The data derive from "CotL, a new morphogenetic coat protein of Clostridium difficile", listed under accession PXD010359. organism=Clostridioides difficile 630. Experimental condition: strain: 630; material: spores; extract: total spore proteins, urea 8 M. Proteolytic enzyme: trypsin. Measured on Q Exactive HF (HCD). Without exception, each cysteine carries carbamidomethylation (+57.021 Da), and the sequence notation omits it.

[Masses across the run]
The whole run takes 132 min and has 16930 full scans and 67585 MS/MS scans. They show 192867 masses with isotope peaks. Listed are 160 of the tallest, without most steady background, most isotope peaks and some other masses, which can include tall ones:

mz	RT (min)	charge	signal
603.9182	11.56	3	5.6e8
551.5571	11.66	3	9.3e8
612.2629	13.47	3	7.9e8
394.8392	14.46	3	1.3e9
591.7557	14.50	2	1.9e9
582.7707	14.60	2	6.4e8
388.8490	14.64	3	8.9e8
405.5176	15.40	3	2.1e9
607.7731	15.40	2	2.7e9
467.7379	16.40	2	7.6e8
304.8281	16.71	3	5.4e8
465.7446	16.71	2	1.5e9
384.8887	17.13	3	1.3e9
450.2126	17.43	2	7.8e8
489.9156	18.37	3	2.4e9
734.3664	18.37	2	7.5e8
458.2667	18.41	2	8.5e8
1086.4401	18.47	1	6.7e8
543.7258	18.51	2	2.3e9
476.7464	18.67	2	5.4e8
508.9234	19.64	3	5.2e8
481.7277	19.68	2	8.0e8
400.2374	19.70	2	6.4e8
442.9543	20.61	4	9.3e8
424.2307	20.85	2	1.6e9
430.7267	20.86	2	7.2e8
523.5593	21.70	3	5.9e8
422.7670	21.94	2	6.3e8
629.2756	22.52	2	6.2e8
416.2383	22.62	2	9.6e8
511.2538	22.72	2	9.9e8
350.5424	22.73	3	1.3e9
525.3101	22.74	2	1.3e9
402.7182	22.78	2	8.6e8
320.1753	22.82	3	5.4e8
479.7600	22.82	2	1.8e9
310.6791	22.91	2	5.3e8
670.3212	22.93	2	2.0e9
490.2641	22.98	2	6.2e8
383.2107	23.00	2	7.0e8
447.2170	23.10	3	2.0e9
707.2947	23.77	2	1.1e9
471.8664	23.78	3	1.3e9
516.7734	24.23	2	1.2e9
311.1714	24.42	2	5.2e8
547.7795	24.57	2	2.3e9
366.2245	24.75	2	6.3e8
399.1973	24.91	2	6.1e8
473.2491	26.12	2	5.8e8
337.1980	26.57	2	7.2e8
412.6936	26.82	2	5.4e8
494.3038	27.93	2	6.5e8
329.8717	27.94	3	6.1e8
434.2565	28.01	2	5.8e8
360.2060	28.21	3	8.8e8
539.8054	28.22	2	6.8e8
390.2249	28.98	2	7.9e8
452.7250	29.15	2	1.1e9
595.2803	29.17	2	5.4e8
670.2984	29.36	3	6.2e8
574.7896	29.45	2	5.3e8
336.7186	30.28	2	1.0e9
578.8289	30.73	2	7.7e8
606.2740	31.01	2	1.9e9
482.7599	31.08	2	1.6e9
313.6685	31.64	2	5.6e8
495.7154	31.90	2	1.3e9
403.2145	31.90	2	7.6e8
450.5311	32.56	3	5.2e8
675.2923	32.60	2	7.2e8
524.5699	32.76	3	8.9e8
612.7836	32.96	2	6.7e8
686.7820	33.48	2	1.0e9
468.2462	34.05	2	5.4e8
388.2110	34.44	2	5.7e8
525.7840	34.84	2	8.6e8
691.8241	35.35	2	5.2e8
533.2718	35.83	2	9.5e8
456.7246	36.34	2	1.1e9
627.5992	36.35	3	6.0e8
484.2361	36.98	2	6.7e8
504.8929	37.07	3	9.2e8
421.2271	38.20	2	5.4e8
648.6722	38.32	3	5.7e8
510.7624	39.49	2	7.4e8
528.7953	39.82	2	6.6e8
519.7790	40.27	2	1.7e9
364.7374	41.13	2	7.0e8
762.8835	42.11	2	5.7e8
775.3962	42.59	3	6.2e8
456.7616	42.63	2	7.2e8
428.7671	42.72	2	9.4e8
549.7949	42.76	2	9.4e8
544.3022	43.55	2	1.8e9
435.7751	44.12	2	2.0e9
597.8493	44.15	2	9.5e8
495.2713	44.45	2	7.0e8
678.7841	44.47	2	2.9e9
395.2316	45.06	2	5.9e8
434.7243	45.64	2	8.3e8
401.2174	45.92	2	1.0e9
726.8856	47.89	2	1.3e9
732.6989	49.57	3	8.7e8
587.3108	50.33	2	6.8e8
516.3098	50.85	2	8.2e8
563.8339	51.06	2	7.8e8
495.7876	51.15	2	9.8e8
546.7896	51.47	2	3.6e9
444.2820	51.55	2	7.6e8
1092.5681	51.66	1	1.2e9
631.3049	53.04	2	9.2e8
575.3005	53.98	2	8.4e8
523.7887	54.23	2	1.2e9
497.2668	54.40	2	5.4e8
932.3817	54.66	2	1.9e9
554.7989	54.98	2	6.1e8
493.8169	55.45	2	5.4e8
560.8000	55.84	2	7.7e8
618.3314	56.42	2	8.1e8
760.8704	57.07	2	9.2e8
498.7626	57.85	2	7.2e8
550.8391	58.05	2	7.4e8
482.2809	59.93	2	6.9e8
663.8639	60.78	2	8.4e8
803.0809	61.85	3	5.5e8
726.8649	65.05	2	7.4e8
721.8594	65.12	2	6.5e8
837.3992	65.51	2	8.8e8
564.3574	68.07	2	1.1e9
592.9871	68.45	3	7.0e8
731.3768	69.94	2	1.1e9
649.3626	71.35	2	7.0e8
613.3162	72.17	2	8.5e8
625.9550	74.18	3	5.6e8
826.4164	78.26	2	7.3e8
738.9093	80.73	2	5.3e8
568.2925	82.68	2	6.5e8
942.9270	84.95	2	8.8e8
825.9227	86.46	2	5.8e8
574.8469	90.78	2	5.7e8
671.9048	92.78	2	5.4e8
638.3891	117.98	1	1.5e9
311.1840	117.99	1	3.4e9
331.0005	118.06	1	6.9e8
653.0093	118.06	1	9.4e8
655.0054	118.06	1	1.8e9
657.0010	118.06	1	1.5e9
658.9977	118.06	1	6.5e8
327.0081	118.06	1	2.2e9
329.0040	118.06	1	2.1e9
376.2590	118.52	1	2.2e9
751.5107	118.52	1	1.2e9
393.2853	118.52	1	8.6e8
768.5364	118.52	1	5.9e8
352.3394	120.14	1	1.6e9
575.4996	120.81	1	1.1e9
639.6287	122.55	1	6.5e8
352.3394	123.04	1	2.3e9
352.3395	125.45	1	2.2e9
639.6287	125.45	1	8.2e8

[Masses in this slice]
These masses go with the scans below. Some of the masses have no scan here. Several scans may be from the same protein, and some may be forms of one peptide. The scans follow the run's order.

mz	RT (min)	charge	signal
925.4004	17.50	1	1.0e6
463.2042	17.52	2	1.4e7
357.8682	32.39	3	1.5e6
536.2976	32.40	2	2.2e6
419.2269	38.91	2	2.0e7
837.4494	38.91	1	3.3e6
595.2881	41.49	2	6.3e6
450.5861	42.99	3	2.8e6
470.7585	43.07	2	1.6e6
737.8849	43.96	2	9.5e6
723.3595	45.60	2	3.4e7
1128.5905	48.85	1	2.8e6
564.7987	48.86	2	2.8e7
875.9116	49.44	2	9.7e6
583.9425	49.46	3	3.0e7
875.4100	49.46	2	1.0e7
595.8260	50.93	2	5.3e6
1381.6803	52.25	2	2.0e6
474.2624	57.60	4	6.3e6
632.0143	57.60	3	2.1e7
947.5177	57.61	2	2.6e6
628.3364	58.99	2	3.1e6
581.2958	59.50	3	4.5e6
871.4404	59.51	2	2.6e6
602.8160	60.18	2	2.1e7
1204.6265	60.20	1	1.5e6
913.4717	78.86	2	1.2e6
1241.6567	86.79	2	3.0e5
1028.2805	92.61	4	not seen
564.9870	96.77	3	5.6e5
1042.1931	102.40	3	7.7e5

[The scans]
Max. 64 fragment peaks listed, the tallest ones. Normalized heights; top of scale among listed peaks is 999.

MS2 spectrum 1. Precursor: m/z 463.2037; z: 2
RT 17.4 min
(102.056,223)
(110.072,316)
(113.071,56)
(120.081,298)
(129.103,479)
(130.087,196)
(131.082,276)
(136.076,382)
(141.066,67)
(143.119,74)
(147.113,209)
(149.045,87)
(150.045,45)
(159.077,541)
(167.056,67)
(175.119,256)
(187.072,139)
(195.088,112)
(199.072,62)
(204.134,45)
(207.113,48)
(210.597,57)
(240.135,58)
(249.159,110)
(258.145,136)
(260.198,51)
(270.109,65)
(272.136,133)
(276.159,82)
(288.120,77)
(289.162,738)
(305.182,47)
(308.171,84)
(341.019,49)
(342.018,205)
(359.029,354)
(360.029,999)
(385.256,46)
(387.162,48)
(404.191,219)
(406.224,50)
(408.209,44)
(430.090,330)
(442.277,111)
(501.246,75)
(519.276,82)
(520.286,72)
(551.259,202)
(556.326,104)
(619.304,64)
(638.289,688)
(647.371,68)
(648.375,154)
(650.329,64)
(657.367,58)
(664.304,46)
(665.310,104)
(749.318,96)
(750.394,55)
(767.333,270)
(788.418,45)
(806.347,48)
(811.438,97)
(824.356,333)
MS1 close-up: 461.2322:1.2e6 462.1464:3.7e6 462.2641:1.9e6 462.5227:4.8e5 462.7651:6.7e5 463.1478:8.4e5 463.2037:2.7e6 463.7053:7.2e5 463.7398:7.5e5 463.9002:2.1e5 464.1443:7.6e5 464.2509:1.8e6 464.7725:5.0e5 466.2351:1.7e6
Likeliest peptide: TGESFDNR
Match confidence: very high
Alternatives: none
Source protein: DNA-directed RNA polymerase subunit beta (rpoB, Q18CF1)
Marked peaks: immonium E = 102.056; immonium F = 120.081; a2 = 131.082; b2-H2O = 141.066; b2 = 159.077; y1 = 175.119; internal GE = 187.072; b3-H2O = 270.109; y2-NH3 = 272.136; b3 = 288.120; y2 = 289.162; y3-NH3 = 387.162; y3 = 404.191; y4 = 551.259; y5 = 638.289; y6-H2O = 749.318; y6 = 767.333; y7-H2O = 806.347; y7 = 824.356

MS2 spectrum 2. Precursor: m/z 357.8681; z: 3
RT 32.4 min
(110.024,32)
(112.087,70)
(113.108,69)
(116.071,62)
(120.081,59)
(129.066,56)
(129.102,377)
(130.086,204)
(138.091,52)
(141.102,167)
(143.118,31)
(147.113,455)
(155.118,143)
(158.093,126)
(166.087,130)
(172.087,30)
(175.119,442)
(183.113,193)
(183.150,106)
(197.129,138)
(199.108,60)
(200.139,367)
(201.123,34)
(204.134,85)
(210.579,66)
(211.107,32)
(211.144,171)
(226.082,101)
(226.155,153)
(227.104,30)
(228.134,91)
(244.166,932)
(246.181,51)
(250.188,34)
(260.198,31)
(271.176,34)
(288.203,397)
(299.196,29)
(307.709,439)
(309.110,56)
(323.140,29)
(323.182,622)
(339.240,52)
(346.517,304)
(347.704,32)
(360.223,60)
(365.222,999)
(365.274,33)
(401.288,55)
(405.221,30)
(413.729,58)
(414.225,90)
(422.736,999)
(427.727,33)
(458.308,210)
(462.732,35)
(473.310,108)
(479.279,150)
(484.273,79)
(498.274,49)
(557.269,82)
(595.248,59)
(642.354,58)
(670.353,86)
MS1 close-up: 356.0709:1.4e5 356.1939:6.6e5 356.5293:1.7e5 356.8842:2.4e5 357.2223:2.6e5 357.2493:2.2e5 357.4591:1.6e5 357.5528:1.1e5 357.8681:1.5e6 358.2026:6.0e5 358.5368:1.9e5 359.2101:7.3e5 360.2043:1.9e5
Likeliest peptide: NLDDRGIIR
Match confidence: very high
Alternatives: none
Source protein: DNA-directed RNA polymerase subunit beta (rpoB, Q18CF1)
Marked peaks: immonium R-NH3 = 112.087; y1-NH3 = 158.093; y1 = 175.119; a2 = 200.139; b2-NH3 = 211.107; b2 = 228.134; y2-NH3 = 271.176; y2 = 288.203; y5-NH3^2 = 299.196; y5^2 = 307.709; y6^2 = 365.222; y3 = 401.288; y7-H2O^2 = 413.729; y7-NH3^2 = 414.225; y7^2 = 422.736; y4 = 458.308; y8^2 = 479.279

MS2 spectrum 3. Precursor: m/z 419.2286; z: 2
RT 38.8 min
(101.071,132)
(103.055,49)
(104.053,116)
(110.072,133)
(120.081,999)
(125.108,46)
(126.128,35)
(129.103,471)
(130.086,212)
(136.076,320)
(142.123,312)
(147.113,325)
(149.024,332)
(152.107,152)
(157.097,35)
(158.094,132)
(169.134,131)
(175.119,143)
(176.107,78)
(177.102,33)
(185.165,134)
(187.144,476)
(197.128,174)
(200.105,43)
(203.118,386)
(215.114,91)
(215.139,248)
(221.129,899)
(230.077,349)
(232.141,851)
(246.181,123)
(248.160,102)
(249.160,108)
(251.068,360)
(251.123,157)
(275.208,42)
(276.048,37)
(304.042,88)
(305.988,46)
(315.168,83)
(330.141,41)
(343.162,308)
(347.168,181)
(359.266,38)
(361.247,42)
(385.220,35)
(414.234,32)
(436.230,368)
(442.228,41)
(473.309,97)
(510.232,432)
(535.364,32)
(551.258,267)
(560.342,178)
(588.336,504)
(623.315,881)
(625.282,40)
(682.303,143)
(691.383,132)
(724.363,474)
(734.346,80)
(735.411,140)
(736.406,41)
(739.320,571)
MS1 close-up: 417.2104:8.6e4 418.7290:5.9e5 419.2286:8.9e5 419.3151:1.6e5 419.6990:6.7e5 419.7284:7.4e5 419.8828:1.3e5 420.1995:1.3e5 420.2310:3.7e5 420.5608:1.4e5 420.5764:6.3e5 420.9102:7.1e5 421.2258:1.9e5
Likeliest peptide: LTLYDGR
Match confidence: very high
Alternatives: none
Source protein: DNA-directed RNA polymerase subunit beta (rpoB, Q18CF1)
Marked peaks: immonium Y = 136.076; y1-NH3 = 158.094; y1 = 175.119; a2 = 187.144; b2-H2O = 197.128; y2-NH3 = 215.114; b2 = 215.139; y2 = 232.141; y3-NH3 = 330.141; y3 = 347.168; y4 = 510.232; y5 = 623.315; y6 = 724.363

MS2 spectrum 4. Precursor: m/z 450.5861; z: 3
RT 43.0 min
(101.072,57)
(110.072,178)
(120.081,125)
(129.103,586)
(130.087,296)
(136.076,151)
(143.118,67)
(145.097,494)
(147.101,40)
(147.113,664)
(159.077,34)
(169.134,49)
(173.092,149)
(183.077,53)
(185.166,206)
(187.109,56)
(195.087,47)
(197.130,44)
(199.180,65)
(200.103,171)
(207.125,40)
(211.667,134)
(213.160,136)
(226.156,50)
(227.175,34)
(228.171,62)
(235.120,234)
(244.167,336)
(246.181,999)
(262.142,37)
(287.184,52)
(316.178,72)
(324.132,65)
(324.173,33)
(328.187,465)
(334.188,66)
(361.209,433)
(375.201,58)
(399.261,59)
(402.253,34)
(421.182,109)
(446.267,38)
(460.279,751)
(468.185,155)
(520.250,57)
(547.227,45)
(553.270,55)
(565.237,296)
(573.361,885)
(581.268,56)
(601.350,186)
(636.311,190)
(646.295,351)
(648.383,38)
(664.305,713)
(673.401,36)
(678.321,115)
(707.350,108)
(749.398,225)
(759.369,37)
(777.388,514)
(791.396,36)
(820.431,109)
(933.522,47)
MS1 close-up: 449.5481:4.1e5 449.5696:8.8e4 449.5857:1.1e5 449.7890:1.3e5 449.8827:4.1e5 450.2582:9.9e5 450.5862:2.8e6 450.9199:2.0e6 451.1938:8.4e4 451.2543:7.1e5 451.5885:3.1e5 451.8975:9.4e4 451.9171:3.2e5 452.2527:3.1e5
Likeliest peptide: VPHGESGIIVDVK
Match confidence: very high
Alternatives: none
Source protein: DNA-directed RNA polymerase subunit beta (rpoB, Q18CF1)
Marked peaks: immonium H = 110.072; y1-H2O = 129.103; y1-NH3 = 130.087; y1 = 147.113; a2 = 169.134; internal IV-CO = 185.166; internal HG = 195.087; b2 = 197.130; internal II-CO = 199.180; internal PH-CO = 207.125; internal IV = 213.160; internal II = 227.175; y2-H2O = 228.171; internal PH = 235.120; y2 = 246.181; y5^2 = 287.184; b3-H2O = 316.178; internal HGE = 324.132; internal IVD = 328.187; b3 = 334.188; y3 = 361.209; internal PHGE = 421.182; y4 = 460.279; b5 = 520.250; internal PHGESG = 565.237; y5 = 573.361; a7 = 636.311; b7-H2O = 646.295; b7 = 664.305; a8 = 749.398; b8 = 777.388

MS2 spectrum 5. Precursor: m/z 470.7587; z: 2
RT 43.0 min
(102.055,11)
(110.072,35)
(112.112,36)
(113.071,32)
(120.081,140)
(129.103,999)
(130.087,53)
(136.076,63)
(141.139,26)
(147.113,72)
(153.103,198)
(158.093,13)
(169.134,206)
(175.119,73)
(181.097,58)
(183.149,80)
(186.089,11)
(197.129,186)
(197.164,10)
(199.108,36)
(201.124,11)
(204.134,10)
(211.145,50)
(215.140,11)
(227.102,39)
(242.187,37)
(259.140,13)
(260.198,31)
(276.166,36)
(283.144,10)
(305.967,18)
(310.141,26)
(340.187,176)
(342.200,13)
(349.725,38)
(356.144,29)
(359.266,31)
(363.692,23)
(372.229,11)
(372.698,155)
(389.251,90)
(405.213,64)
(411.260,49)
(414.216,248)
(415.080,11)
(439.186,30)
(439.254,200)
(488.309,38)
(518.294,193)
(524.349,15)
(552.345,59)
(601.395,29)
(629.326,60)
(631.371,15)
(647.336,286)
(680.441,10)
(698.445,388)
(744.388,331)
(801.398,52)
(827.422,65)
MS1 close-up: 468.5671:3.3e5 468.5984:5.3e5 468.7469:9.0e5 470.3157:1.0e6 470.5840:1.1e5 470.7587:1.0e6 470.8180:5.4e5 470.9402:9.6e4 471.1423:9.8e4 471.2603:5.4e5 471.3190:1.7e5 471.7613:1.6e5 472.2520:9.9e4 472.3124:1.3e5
Likeliest peptide: unknown

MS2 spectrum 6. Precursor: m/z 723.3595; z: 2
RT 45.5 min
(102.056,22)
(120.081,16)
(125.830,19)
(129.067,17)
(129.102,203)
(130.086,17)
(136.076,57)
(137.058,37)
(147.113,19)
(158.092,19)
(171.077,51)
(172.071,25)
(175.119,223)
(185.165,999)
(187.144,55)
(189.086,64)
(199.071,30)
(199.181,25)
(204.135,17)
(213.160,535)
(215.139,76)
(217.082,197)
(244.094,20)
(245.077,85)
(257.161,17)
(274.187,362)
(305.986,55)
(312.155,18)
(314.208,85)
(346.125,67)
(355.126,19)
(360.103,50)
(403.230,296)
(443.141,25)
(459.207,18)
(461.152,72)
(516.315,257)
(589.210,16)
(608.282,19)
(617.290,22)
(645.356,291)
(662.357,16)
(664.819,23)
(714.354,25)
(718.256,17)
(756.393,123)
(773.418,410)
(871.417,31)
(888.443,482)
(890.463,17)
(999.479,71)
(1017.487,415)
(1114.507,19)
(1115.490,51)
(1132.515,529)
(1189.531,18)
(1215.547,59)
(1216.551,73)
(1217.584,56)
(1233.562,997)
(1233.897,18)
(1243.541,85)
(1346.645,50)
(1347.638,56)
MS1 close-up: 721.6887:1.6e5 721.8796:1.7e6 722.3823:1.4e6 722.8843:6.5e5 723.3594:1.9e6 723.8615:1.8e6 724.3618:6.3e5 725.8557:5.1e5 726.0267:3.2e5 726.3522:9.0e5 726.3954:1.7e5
Likeliest peptide: VLTDEDQEIEVR
Match confidence: very high
Alternatives: none
Source protein: DNA-directed RNA polymerase subunit beta (rpoB, Q18CF1)
Marked peaks: immonium E = 102.056; y1-NH3 = 158.092; y1 = 175.119; a2 = 185.165; internal LT-CO = 187.144; internal TD-CO = 189.086; internal TD-H2O = 199.071; b2 = 213.160; internal LT = 215.139; internal TD = 217.082; internal DQ = 244.094; internal DE = 245.077; y2-NH3 = 257.161; y2 = 274.187; b3 = 314.208; internal TDE = 346.125; internal DED = 360.103; y3 = 403.230; internal LTDE = 459.207; internal TDED = 461.152; y4 = 516.315; y10-H2O^2 = 608.282; y10^2 = 617.290; y5 = 645.356; y11-H2O^2 = 664.819; parent-H2O^2 = 714.354; y6-NH3 = 756.393; y6 = 773.418; y7-NH3 = 871.417; y7 = 888.443; y8-H2O = 999.479; y8 = 1017.487; y9-H2O = 1114.507; y9-NH3 = 1115.490; y9 = 1132.515; y10-H2O = 1215.547; y10-H2O 13C = 1216.551; y10 = 1233.562; y11 = 1346.645; y11 13C = 1347.638

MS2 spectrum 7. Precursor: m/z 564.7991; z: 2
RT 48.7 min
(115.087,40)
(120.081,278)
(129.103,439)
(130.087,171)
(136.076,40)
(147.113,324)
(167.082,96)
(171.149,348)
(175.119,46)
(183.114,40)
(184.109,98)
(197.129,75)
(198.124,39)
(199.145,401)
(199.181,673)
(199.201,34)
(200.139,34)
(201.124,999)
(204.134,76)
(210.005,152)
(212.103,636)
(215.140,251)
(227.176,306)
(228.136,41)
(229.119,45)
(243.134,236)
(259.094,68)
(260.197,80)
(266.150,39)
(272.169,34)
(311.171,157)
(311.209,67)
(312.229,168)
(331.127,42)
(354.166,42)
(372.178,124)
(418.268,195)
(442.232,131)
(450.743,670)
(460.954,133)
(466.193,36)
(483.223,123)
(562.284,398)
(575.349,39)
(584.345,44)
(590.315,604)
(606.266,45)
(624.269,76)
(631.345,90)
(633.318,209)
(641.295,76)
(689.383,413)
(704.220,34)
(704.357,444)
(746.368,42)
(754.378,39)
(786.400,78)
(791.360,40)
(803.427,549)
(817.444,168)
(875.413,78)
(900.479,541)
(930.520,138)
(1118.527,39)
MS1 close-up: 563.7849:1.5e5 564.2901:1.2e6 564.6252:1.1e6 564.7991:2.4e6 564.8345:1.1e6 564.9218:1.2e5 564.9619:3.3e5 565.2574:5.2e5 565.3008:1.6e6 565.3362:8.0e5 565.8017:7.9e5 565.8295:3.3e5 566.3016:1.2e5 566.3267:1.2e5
Likeliest peptide: DIPNVGDSAIK
Match confidence: very high
Alternatives: none
Source protein: DNA-directed RNA polymerase subunit beta (rpoB, Q18CF1)
Marked peaks: y1-H2O = 129.103; y1-NH3 = 130.087; y1 = 147.113; a2 = 201.124; b2 = 229.119; y2 = 260.197; internal PNV = 311.171; internal GDSA = 331.127; y4 = 418.268; y9-NH3^2 = 442.232; y9^2 = 450.743; internal PNVGD = 483.223; y6 = 590.315; y7 = 689.383; y8-NH3 = 786.400; y8 = 803.427; y9 = 900.479
Further peaks fit a co-eluting peptide: VVLIAAPSSSGK, charge 2, m/z 564.84; its peaks: b2 = 199.145; y2 = 204.134; b3 = 312.229; y6 = 562.284; y7 = 633.318; y8 = 704.357; y9 = 817.444

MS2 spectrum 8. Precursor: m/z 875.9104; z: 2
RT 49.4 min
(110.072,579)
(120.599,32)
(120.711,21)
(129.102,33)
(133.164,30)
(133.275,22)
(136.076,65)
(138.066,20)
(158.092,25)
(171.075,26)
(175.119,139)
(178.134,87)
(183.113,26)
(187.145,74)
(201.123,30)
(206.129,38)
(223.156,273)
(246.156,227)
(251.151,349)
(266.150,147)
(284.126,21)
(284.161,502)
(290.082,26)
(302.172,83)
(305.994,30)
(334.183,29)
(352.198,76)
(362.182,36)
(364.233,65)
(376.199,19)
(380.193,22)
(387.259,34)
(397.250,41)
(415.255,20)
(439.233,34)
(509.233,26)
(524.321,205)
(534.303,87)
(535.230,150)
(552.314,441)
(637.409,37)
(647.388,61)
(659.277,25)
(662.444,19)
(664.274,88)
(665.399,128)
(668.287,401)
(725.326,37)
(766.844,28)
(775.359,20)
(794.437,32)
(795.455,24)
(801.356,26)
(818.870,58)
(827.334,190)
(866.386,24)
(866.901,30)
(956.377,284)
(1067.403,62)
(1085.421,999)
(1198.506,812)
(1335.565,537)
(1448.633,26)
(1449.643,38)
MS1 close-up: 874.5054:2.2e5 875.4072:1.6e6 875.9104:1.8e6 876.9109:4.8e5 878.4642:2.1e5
Likeliest peptide: LSTIHIEEYECEAR with an M+1 precursor
Match confidence: very high
Alternatives: none
Source protein: DNA-directed RNA polymerase subunit beta (rpoB, Q18CF1)
Marked peaks: immonium H = 110.072; immonium Y = 136.076; y1-NH3 = 158.092; y1 = 175.119; b2-H2O = 183.113; b2 = 201.123; internal IH-CO = 223.156; y2 = 246.156; internal IH = 251.151; b3-H2O = 284.161; internal EC = 290.082; b3 = 302.172; internal TIH = 352.198; internal HIE-H2O = 362.182; internal IHI = 364.233; internal HIE = 380.193; a4 = 387.259; b4-H2O = 397.250; b4 = 415.255; internal STIH = 439.233; internal HIEE = 509.233; a5 = 524.321; b5-H2O = 534.303; y4 = 535.230; b5 = 552.314; b6-H2O = 647.388; y10-H2O^2 = 659.277; y5 = 664.274; b6 = 665.399; y10^2 = 668.287; y12-NH3^2 = 766.844; y12^2 = 775.359; b7 = 794.437; y13^2 = 818.870; y6 = 827.334; parent-NH3^2 = 866.901; y7 = 956.377; y8-H2O = 1067.403; y8 = 1085.421; y9 = 1198.506; y10 = 1335.565; y11 = 1448.633; y11 13C = 1449.643

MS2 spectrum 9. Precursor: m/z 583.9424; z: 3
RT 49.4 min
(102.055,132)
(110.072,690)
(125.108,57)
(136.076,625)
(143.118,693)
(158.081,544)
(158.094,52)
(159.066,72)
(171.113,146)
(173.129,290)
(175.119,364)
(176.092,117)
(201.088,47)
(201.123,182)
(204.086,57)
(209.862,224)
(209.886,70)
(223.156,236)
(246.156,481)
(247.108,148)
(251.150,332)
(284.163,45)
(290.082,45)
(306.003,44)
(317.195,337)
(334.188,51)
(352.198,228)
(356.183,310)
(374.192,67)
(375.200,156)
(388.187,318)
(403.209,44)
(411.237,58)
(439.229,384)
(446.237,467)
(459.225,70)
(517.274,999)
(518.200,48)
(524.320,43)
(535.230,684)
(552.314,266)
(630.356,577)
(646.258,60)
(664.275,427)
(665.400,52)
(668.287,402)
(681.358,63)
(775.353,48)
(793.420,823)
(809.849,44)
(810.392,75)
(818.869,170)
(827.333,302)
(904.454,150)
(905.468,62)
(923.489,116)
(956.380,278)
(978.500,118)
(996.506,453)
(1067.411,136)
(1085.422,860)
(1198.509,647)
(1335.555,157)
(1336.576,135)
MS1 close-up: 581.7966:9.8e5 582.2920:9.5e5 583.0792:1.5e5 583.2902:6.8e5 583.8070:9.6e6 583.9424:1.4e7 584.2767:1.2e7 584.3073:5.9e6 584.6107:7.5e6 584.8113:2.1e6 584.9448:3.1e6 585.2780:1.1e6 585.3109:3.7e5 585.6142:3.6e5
Likeliest peptide: LSTIHIEEYECEAR
Match confidence: very high
Alternatives: none
Source protein: DNA-directed RNA polymerase subunit beta (rpoB, Q18CF1)
Marked peaks: immonium E = 102.055; immonium H = 110.072; immonium Y = 136.076; y1-NH3 = 158.094; a2 = 173.129; y1 = 175.119; internal EA = 201.088; b2 = 201.123; internal IH-CO = 223.156; y2 = 246.156; internal IH = 251.150; b3-H2O = 284.163; internal EC = 290.082; internal TIH-H2O = 334.188; internal TIH = 352.198; y3 = 375.200; internal STIH = 439.229; y4-NH3 = 518.200; a5 = 524.320; y4 = 535.230; b5 = 552.314; y5-H2O = 646.258; y5 = 664.275; b6 = 665.400; y10^2 = 668.287; y12^2 = 775.353; y13^2 = 818.869; y6 = 827.333; b8-H2O = 905.468; b8 = 923.489; y7 = 956.380; y8-H2O = 1067.411; y8 = 1085.422; y9 = 1198.509; y10 = 1335.555

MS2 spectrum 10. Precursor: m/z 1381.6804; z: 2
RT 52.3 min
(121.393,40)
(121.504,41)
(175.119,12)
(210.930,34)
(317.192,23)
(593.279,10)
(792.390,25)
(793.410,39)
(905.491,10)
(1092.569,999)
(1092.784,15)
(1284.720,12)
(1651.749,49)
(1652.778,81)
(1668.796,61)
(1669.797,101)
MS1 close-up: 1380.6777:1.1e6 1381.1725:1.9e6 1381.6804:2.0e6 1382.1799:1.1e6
Likeliest peptide: no peptide assigned

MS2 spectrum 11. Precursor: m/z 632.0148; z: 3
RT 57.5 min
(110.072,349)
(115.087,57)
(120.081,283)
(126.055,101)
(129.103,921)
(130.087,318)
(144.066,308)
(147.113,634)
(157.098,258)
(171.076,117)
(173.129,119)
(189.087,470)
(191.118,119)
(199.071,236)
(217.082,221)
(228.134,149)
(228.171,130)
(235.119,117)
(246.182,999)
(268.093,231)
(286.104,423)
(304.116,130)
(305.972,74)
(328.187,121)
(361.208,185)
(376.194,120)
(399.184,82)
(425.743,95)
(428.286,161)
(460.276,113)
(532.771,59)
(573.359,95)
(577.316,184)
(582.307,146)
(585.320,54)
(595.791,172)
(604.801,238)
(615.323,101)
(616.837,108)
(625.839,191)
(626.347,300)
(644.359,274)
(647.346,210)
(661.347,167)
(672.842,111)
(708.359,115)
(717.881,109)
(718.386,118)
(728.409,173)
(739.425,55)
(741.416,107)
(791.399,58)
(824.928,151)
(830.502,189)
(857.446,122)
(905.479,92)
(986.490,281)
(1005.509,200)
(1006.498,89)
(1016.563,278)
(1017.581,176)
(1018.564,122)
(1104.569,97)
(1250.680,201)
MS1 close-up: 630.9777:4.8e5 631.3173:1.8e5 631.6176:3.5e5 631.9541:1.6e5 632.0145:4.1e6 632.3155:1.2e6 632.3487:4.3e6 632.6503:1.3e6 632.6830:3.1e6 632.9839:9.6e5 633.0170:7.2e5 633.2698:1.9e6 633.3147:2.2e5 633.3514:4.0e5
Against scan 4, the neutral mass is about 544.29 Da heavier. Shared peaks include scan 4's y1, y2, y3, y4 and y5. Moved by the same mass: scan 4's b2 to 741.416 (b7 here).
Likeliest peptide: DTSLKVPHGESGIIVDVK
Match confidence: very high
Alternatives: none
Source protein: DNA-directed RNA polymerase subunit beta (rpoB, Q18CF1)
Marked peaks: immonium H = 110.072; y1-H2O = 129.103; y1-NH3 = 130.087; y1 = 147.113; a2 = 189.087; b2-H2O = 199.071; b2 = 217.082; y2-H2O = 228.171; internal PH = 235.119; y2 = 246.182; b3-H2O = 286.104; b3 = 304.116; internal IVD = 328.187; y3 = 361.208; b4-H2O = 399.184; internal SLKV = 428.286; y4 = 460.276; b10^2 = 532.771; y5 = 573.359; y11^2 = 577.316; b12-H2O^2 = 595.791; b12^2 = 604.801; y12-H2O^2 = 616.837; y12^2 = 625.839; parent-NH3^3 = 626.347; b6 = 644.359; b13^2 = 661.347; b14^2 = 717.881; b14^2 13C = 718.386; y14^2 = 739.425; b7 = 741.416; b16^2 = 824.928; y8 = 830.502; y10 = 1016.563; y12 = 1250.680

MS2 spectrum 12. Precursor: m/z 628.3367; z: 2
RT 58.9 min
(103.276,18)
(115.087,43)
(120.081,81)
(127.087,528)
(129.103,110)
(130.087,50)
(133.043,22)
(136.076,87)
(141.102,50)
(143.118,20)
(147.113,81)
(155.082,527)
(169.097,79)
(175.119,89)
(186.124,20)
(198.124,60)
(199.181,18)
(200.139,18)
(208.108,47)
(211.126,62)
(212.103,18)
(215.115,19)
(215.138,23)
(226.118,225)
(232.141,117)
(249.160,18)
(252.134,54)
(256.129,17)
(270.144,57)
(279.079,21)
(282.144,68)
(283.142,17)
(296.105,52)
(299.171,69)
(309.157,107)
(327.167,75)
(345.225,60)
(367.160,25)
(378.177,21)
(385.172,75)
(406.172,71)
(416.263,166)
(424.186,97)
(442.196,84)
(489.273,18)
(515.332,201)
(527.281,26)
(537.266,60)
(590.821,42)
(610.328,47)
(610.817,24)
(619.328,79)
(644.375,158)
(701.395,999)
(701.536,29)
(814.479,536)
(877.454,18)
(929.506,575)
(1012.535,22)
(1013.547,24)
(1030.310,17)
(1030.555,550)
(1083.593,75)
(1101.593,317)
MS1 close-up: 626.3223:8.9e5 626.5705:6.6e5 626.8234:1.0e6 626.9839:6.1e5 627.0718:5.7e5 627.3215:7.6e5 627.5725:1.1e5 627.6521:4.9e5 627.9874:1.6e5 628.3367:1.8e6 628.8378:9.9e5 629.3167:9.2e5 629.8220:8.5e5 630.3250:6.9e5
Likeliest peptide: GPATDLGEVALGR
Match confidence: very high
Alternatives: none
Source protein: DNA-directed RNA polymerase subunit beta (rpoB, Q18CF1)
Marked peaks: a2 = 127.087; internal PA-CO = 141.102; b2 = 155.082; internal PA = 169.097; y1 = 175.119; a3 = 198.124; b3-H2O = 208.108; y2-NH3 = 215.115; b3 = 226.118; y2 = 232.141; internal PAT-H2O = 252.134; internal PAT = 270.144; a4 = 299.171; b4-H2O = 309.157; b4 = 327.167; y3 = 345.225; internal PATD = 385.172; y4 = 416.263; b5-H2O = 424.186; b5 = 442.196; y5 = 515.332; b6-H2O = 537.266; y12-H2O^2 = 590.821; parent-H2O^2 = 619.328; y6 = 644.375; y7 = 701.395; y8 = 814.479; y9 = 929.506; y10-H2O = 1012.535; y10-H2O 13C = 1013.547; y10 = 1030.555; y11 = 1101.593

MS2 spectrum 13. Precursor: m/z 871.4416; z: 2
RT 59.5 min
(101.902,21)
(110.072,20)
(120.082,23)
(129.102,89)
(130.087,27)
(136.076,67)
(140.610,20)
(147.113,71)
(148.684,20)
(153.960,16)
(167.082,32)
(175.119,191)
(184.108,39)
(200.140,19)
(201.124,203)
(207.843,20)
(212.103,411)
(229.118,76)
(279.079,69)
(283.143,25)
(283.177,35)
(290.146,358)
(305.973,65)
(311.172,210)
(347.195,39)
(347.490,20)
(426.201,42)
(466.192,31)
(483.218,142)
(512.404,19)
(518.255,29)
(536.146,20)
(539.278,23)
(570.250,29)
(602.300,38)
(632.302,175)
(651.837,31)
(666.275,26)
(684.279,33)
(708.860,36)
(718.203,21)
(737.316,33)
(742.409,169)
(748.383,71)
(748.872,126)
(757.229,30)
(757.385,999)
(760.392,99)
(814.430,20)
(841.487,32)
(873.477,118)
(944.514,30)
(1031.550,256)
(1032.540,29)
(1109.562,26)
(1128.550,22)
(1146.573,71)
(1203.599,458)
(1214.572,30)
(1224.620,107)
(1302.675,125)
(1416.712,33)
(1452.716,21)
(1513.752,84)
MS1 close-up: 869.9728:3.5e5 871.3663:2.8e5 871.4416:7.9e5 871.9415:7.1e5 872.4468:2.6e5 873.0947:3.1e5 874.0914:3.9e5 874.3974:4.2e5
Relative to scan 7, this peptide measures about 613.29 Da heavier. Recurring here: scan 7's b2. Moved by the same mass: that scan's y1 to 760.392 (y6 here), y2 to 873.477 (y7 here), y4 to 1031.550 (y9 here), y6 to 1203.599 (y11 here), y7 to 1302.675 (y12 here).
Likeliest peptide: DIPNVGDSAIKNLDDR
Match confidence: very high
Alternatives: none
Source protein: DNA-directed RNA polymerase subunit beta (rpoB, Q18CF1)
Marked peaks: y1 = 175.119; internal PN-CO = 184.108; a2 = 201.124; internal PN = 212.103; b2 = 229.118; y2 = 290.146; internal PNV = 311.172; internal PNVGD = 483.218; y4 = 518.255; b5 = 539.278; internal PNVGDS = 570.250; y11^2 = 602.300; y5 = 632.302; y12^2 = 651.837; y13^2 = 708.860; y14-H2O^2 = 748.383; y14-NH3^2 = 748.872; y14^2 = 757.385; y6 = 760.392; y7 = 873.477; y8 = 944.514; y9 = 1031.550; y10-H2O = 1128.550; y10 = 1146.573; y11 = 1203.599; b12 = 1224.620; y12 = 1302.675; y13 = 1416.712; b14 = 1452.716; y14 = 1513.752

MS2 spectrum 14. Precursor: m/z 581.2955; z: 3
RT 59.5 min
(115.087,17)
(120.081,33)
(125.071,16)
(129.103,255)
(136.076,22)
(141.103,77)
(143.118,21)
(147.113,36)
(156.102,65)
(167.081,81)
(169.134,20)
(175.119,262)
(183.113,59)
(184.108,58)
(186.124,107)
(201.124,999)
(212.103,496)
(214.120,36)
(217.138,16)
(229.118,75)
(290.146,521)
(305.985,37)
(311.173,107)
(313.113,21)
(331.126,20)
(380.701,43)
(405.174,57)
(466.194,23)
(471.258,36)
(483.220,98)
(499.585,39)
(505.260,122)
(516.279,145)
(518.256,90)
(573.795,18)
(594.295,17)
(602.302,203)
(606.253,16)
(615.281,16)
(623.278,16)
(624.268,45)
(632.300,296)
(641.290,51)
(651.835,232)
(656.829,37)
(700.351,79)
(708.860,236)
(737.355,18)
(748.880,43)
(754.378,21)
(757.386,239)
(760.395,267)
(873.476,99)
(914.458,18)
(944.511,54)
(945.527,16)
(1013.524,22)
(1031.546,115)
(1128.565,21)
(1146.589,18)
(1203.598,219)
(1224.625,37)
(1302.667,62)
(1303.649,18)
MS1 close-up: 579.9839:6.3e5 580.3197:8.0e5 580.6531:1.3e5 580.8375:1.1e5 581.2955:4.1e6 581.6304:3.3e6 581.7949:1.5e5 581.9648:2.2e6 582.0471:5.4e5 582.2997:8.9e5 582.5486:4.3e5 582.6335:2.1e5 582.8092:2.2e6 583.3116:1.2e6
Same neutral mass as scan 13, in a different charge state and at about the same time. The peaks in common include scan 13's y9, y10, y11, y11^2, y12, y12^2, y13^2 and y14^2.
Likeliest peptide: DIPNVGDSAIKNLDDR
Match confidence: very high
Alternatives: none
Source protein: DNA-directed RNA polymerase subunit beta (rpoB, Q18CF1)
Marked peaks: y1 = 175.119; internal PN-CO = 184.108; internal NV-CO = 186.124; a2 = 201.124; internal PN = 212.103; internal NV = 214.120; b2 = 229.118; y2 = 290.146; internal PNV = 311.173; internal GDSA = 331.126; y6^2 = 380.701; y3 = 405.174; internal KNLD = 471.258; internal PNVGD = 483.220; y14^3 = 505.260; y9^2 = 516.279; y4 = 518.256; y10^2 = 573.795; y11^2 = 602.302; y5-NH3 = 615.281; y5 = 632.300; y12^2 = 651.835; y13-NH3^2 = 700.351; y13^2 = 708.860; y14-NH3^2 = 748.880; y14^2 = 757.386; y6 = 760.395; y7 = 873.476; y8 = 944.511; y9 = 1031.546; y10-H2O = 1128.565; y10 = 1146.589; y11 = 1203.598; b12 = 1224.625; y12 = 1302.667

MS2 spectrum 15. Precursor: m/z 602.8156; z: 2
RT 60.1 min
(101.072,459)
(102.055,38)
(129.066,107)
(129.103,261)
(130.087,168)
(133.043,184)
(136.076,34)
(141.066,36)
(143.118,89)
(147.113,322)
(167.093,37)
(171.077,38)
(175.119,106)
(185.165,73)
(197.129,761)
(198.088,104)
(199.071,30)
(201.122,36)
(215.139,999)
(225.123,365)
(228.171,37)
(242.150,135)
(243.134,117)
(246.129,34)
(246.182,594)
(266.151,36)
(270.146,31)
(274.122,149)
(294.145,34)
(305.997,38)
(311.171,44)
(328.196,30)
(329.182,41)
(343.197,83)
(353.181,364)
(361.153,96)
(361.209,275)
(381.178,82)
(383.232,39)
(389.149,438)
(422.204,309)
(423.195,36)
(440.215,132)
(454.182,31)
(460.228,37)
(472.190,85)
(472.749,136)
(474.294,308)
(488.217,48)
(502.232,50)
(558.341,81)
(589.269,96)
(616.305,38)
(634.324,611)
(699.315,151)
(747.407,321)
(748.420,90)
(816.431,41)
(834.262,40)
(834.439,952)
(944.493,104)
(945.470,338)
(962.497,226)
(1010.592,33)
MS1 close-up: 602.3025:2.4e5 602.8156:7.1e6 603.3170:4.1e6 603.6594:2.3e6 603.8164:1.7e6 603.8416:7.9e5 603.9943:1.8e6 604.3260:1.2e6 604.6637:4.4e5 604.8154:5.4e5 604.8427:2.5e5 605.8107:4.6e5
Likeliest peptide: ELQSLCLDVK
Match confidence: very high
Alternatives: none
Source protein: DNA-directed RNA polymerase subunit beta (rpoB, Q18CF1)
Marked peaks: immonium Q = 101.072; a1 = 102.055; y1-H2O = 129.103; y1-NH3 = 130.087; immonium C(cam) = 133.043; y1 = 147.113; internal SL = 201.122; a2 = 215.139; b2-H2O = 225.123; y2-H2O = 228.171; internal LQ = 242.150; b2 = 243.134; internal LC-CO = 246.129; y2 = 246.182; internal LC = 274.122; internal LQS-H2O = 311.171; internal LQS = 329.182; a3 = 343.197; b3-H2O = 353.181; internal SLC = 361.153; y3 = 361.209; internal CLD = 389.149; b4-H2O = 440.215; y8-H2O^2 = 472.749; y4 = 474.294; internal CLDV = 488.217; internal LCLD = 502.232; y5 = 634.324; y6 = 747.407; y7-H2O = 816.431; y7 = 834.439; y8-H2O = 944.493; y8-NH3 = 945.470; y8 = 962.497

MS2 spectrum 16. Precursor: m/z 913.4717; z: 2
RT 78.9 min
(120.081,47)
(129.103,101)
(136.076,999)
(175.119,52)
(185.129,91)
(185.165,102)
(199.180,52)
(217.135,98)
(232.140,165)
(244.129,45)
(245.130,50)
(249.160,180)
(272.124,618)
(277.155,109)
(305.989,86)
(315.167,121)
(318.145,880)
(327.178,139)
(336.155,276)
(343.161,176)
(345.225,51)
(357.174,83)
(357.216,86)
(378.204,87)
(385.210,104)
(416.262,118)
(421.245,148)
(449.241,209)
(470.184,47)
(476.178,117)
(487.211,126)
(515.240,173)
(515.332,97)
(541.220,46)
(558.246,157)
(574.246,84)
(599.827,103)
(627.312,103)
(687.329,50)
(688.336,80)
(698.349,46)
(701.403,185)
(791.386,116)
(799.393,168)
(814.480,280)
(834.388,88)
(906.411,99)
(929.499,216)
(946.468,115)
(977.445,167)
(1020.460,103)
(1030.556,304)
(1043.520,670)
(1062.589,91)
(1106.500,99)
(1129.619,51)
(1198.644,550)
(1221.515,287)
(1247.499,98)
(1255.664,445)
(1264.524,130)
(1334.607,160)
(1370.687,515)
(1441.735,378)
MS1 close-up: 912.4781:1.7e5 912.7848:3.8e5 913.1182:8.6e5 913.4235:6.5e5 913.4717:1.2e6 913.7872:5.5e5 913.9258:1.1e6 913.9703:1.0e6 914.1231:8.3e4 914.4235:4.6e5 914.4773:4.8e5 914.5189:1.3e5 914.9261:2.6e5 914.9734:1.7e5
Relative to scan 12, the neutral mass is about 570.27 Da heavier. Shared peaks include that scan's y2, y3, y4, y5, y7, y8, y9 and y10.
Likeliest peptide: GDVIADGPATDLGEVALGR
Match confidence: very high
Alternatives: none
Source protein: DNA-directed RNA polymerase subunit beta (rpoB, Q18CF1)
Marked peaks: y1 = 175.119; y2 = 232.140; a3 = 244.129; b3 = 272.124; y3 = 345.225; a4 = 357.216; b4 = 385.210; y4 = 416.262; y5 = 515.332; y12^2 = 599.827; y7 = 701.403; y8 = 814.480; y9 = 929.499; y10 = 1030.556; y12 = 1198.644; y13 = 1255.664; y14 = 1370.687; y15 = 1441.735

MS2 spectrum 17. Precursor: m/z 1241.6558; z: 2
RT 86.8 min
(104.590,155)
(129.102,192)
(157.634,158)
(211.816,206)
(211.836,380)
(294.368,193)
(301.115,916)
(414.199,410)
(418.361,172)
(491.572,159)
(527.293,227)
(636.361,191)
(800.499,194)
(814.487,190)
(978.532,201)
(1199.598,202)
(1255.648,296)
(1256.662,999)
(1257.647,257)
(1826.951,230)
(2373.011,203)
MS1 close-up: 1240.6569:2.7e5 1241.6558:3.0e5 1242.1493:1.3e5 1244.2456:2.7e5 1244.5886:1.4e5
Likeliest peptide: GDQIIKGDVIADGPATDLGEVALGR with an M+2 precursor
Match confidence: low
Alternatives: none
Source protein: DNA-directed RNA polymerase subunit beta (rpoB, Q18CF1), if the peptide is right
Marked peaks: b3 = 301.115; b4 = 414.199; y8 = 814.487; y13 = 1255.648; y13 13C = 1256.662

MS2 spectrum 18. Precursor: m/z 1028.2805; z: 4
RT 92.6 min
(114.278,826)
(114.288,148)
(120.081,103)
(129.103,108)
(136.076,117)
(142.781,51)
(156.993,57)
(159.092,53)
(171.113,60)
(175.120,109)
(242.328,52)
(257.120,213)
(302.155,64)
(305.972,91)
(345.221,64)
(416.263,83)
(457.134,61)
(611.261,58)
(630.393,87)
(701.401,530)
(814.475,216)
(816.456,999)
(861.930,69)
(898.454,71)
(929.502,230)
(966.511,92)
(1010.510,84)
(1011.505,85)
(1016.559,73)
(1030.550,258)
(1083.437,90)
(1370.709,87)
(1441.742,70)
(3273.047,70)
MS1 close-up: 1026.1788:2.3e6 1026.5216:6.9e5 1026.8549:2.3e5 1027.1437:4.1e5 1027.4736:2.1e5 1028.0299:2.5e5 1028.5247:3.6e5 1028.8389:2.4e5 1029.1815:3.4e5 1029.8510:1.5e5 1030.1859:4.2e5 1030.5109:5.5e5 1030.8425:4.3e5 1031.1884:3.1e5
Likeliest peptide: SNSGTCINQTPIINKGDQIIKGDVIADGPATDLGEVALGR with an M+2 precursor
Match confidence: low
Alternatives: none
Source protein: DNA-directed RNA polymerase subunit beta (rpoB, Q18CF1), if the peptide is right
Marked peaks: y1 = 175.120; y3 = 345.221; y4 = 416.263; y7 = 701.401; y8 = 814.475; y9 = 929.502; y10 = 1030.550; y14 = 1370.709; y15 = 1441.742

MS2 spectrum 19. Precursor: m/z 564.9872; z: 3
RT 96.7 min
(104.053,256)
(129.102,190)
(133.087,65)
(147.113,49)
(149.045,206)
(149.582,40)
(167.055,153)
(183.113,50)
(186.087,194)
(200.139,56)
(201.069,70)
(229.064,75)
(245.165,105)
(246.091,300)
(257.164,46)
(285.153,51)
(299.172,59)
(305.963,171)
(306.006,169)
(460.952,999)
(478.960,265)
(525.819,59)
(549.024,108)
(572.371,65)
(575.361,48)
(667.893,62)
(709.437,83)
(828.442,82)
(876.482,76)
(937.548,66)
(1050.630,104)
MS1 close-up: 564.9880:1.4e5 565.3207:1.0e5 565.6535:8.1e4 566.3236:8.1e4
Likeliest peptide: MNIGQVLEVHLGLAAK
Match confidence: very high
Alternatives: none
Source protein: DNA-directed RNA polymerase subunit beta (rpoB, Q18CF1)
Marked peaks: immonium M = 104.053; y1-H2O = 129.102; y1 = 147.113; y2-H2O = 200.139; b2-NH3 = 229.064; b2 = 246.091; internal IGQ = 299.172; y10^2 = 525.819; y6 = 572.371; y11^2 = 575.361; y13^2 = 667.893; y7 = 709.437; y9 = 937.548; y10 = 1050.630

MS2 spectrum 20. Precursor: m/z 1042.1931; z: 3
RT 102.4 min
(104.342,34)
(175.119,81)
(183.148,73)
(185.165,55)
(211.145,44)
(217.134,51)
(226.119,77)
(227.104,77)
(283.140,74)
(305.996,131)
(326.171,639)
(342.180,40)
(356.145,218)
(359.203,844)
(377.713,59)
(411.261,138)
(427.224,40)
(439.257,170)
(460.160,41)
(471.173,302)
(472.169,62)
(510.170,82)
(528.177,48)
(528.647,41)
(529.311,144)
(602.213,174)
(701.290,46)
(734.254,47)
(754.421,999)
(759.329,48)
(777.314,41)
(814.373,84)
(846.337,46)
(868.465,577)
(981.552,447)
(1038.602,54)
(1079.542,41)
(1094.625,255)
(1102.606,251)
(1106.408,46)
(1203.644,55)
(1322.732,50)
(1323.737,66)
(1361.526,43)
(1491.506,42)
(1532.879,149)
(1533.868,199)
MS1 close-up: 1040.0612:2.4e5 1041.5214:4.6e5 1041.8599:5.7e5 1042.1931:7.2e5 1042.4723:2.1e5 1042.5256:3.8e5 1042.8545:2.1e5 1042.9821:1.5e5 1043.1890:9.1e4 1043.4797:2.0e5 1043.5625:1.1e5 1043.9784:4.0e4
Likeliest peptide: VLPEEDMPFMENGTPLDIILNPQGIPSR with an M+2 precursor
Match confidence: high
Alternatives: VLPEEDMPFMEN(deam)GTPLDIILNPQGIPSR with an M+1 precursor, very low
Either deamidation, or the instrument picked a heavier isotope.
Source protein: DNA-directed RNA polymerase subunit beta (rpoB, Q18CF1)
Marked peaks (first sequence): y1 = 175.119; internal LP-CO = 183.148; a2 = 185.165; internal LP = 211.145; internal PQ = 226.119; internal PE = 227.104; internal PQG = 283.140; internal PLD = 326.171; y3-NH3 = 342.180; internal PEE = 356.145; y3 = 359.203; y7^2 = 377.713; a4 = 411.261; b4 = 439.257; internal PEED = 471.173; y5 = 529.311; internal PEEDM = 602.213; y7 = 754.421; b7 = 814.373; y8 = 868.465; y9 = 981.552; y10 = 1094.625; y12 = 1322.732; y12 13C = 1323.737; y14 = 1532.879

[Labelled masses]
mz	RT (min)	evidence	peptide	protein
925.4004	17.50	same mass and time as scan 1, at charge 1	TGESFDNR	rpoB
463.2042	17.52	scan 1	TGESFDNR	rpoB
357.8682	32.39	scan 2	NLDDRGIIR	rpoB
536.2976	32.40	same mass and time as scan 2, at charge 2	NLDDRGIIR	rpoB
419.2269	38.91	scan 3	LTLYDGR	rpoB
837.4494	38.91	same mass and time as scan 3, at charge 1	LTLYDGR	rpoB
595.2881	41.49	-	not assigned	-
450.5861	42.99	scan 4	VPHGESGIIVDVK	rpoB
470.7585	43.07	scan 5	not assigned	-
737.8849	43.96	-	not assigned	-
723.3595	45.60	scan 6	VLTDEDQEIEVR	rpoB
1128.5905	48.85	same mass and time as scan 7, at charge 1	DIPNVGDSAIK	rpoB
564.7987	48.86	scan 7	DIPNVGDSAIK	rpoB
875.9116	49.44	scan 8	LSTIHIEEYECEAR with an M+1 precursor	rpoB
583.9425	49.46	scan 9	LSTIHIEEYECEAR	rpoB
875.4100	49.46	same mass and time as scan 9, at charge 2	LSTIHIEEYECEAR	rpoB
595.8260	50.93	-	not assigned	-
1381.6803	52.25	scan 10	not assigned	-
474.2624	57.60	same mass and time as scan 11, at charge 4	DTSLKVPHGESGIIVDVK	rpoB
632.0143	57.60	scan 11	DTSLKVPHGESGIIVDVK	rpoB
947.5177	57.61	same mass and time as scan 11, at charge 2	DTSLKVPHGESGIIVDVK	rpoB
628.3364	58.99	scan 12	GPATDLGEVALGR	rpoB
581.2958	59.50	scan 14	DIPNVGDSAIKNLDDR	rpoB
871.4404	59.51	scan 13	DIPNVGDSAIKNLDDR	rpoB
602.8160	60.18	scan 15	ELQSLCLDVK	rpoB
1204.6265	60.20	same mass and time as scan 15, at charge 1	ELQSLCLDVK	rpoB
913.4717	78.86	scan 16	GDVIADGPATDLGEVALGR	rpoB
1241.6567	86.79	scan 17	GDQIIKGDVIADGPATDLGEVALGR with an M+2 precursor (uncertain)	rpoB, if the peptide is right
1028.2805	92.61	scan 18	SNSGTCINQTPIINKGDQIIKGDVIADGPATDLGEVALGR with an M+2 precursor (only a guess)	rpoB, if the peptide is right
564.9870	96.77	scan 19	MNIGQVLEVHLGLAAK	rpoB
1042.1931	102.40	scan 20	VLPEEDMPFMENGTPLDIILNPQGIPSR with an M+2 precursor	rpoB

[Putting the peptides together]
- Scans 1, 2, 3, 4, 6, 7, 8, 9, 11, 12, 13, 14, 15, 16, 19 and 20: 14 peptides of DNA-directed RNA polymerase subunit beta (rpoB, Q18CF1). These scans cover residues 752-770, 800-813, 825-844, 887-904, 951-994, 1028-1042 and 1147-1168 of its 1238 residues. Scans 17 and 18 may belong here too.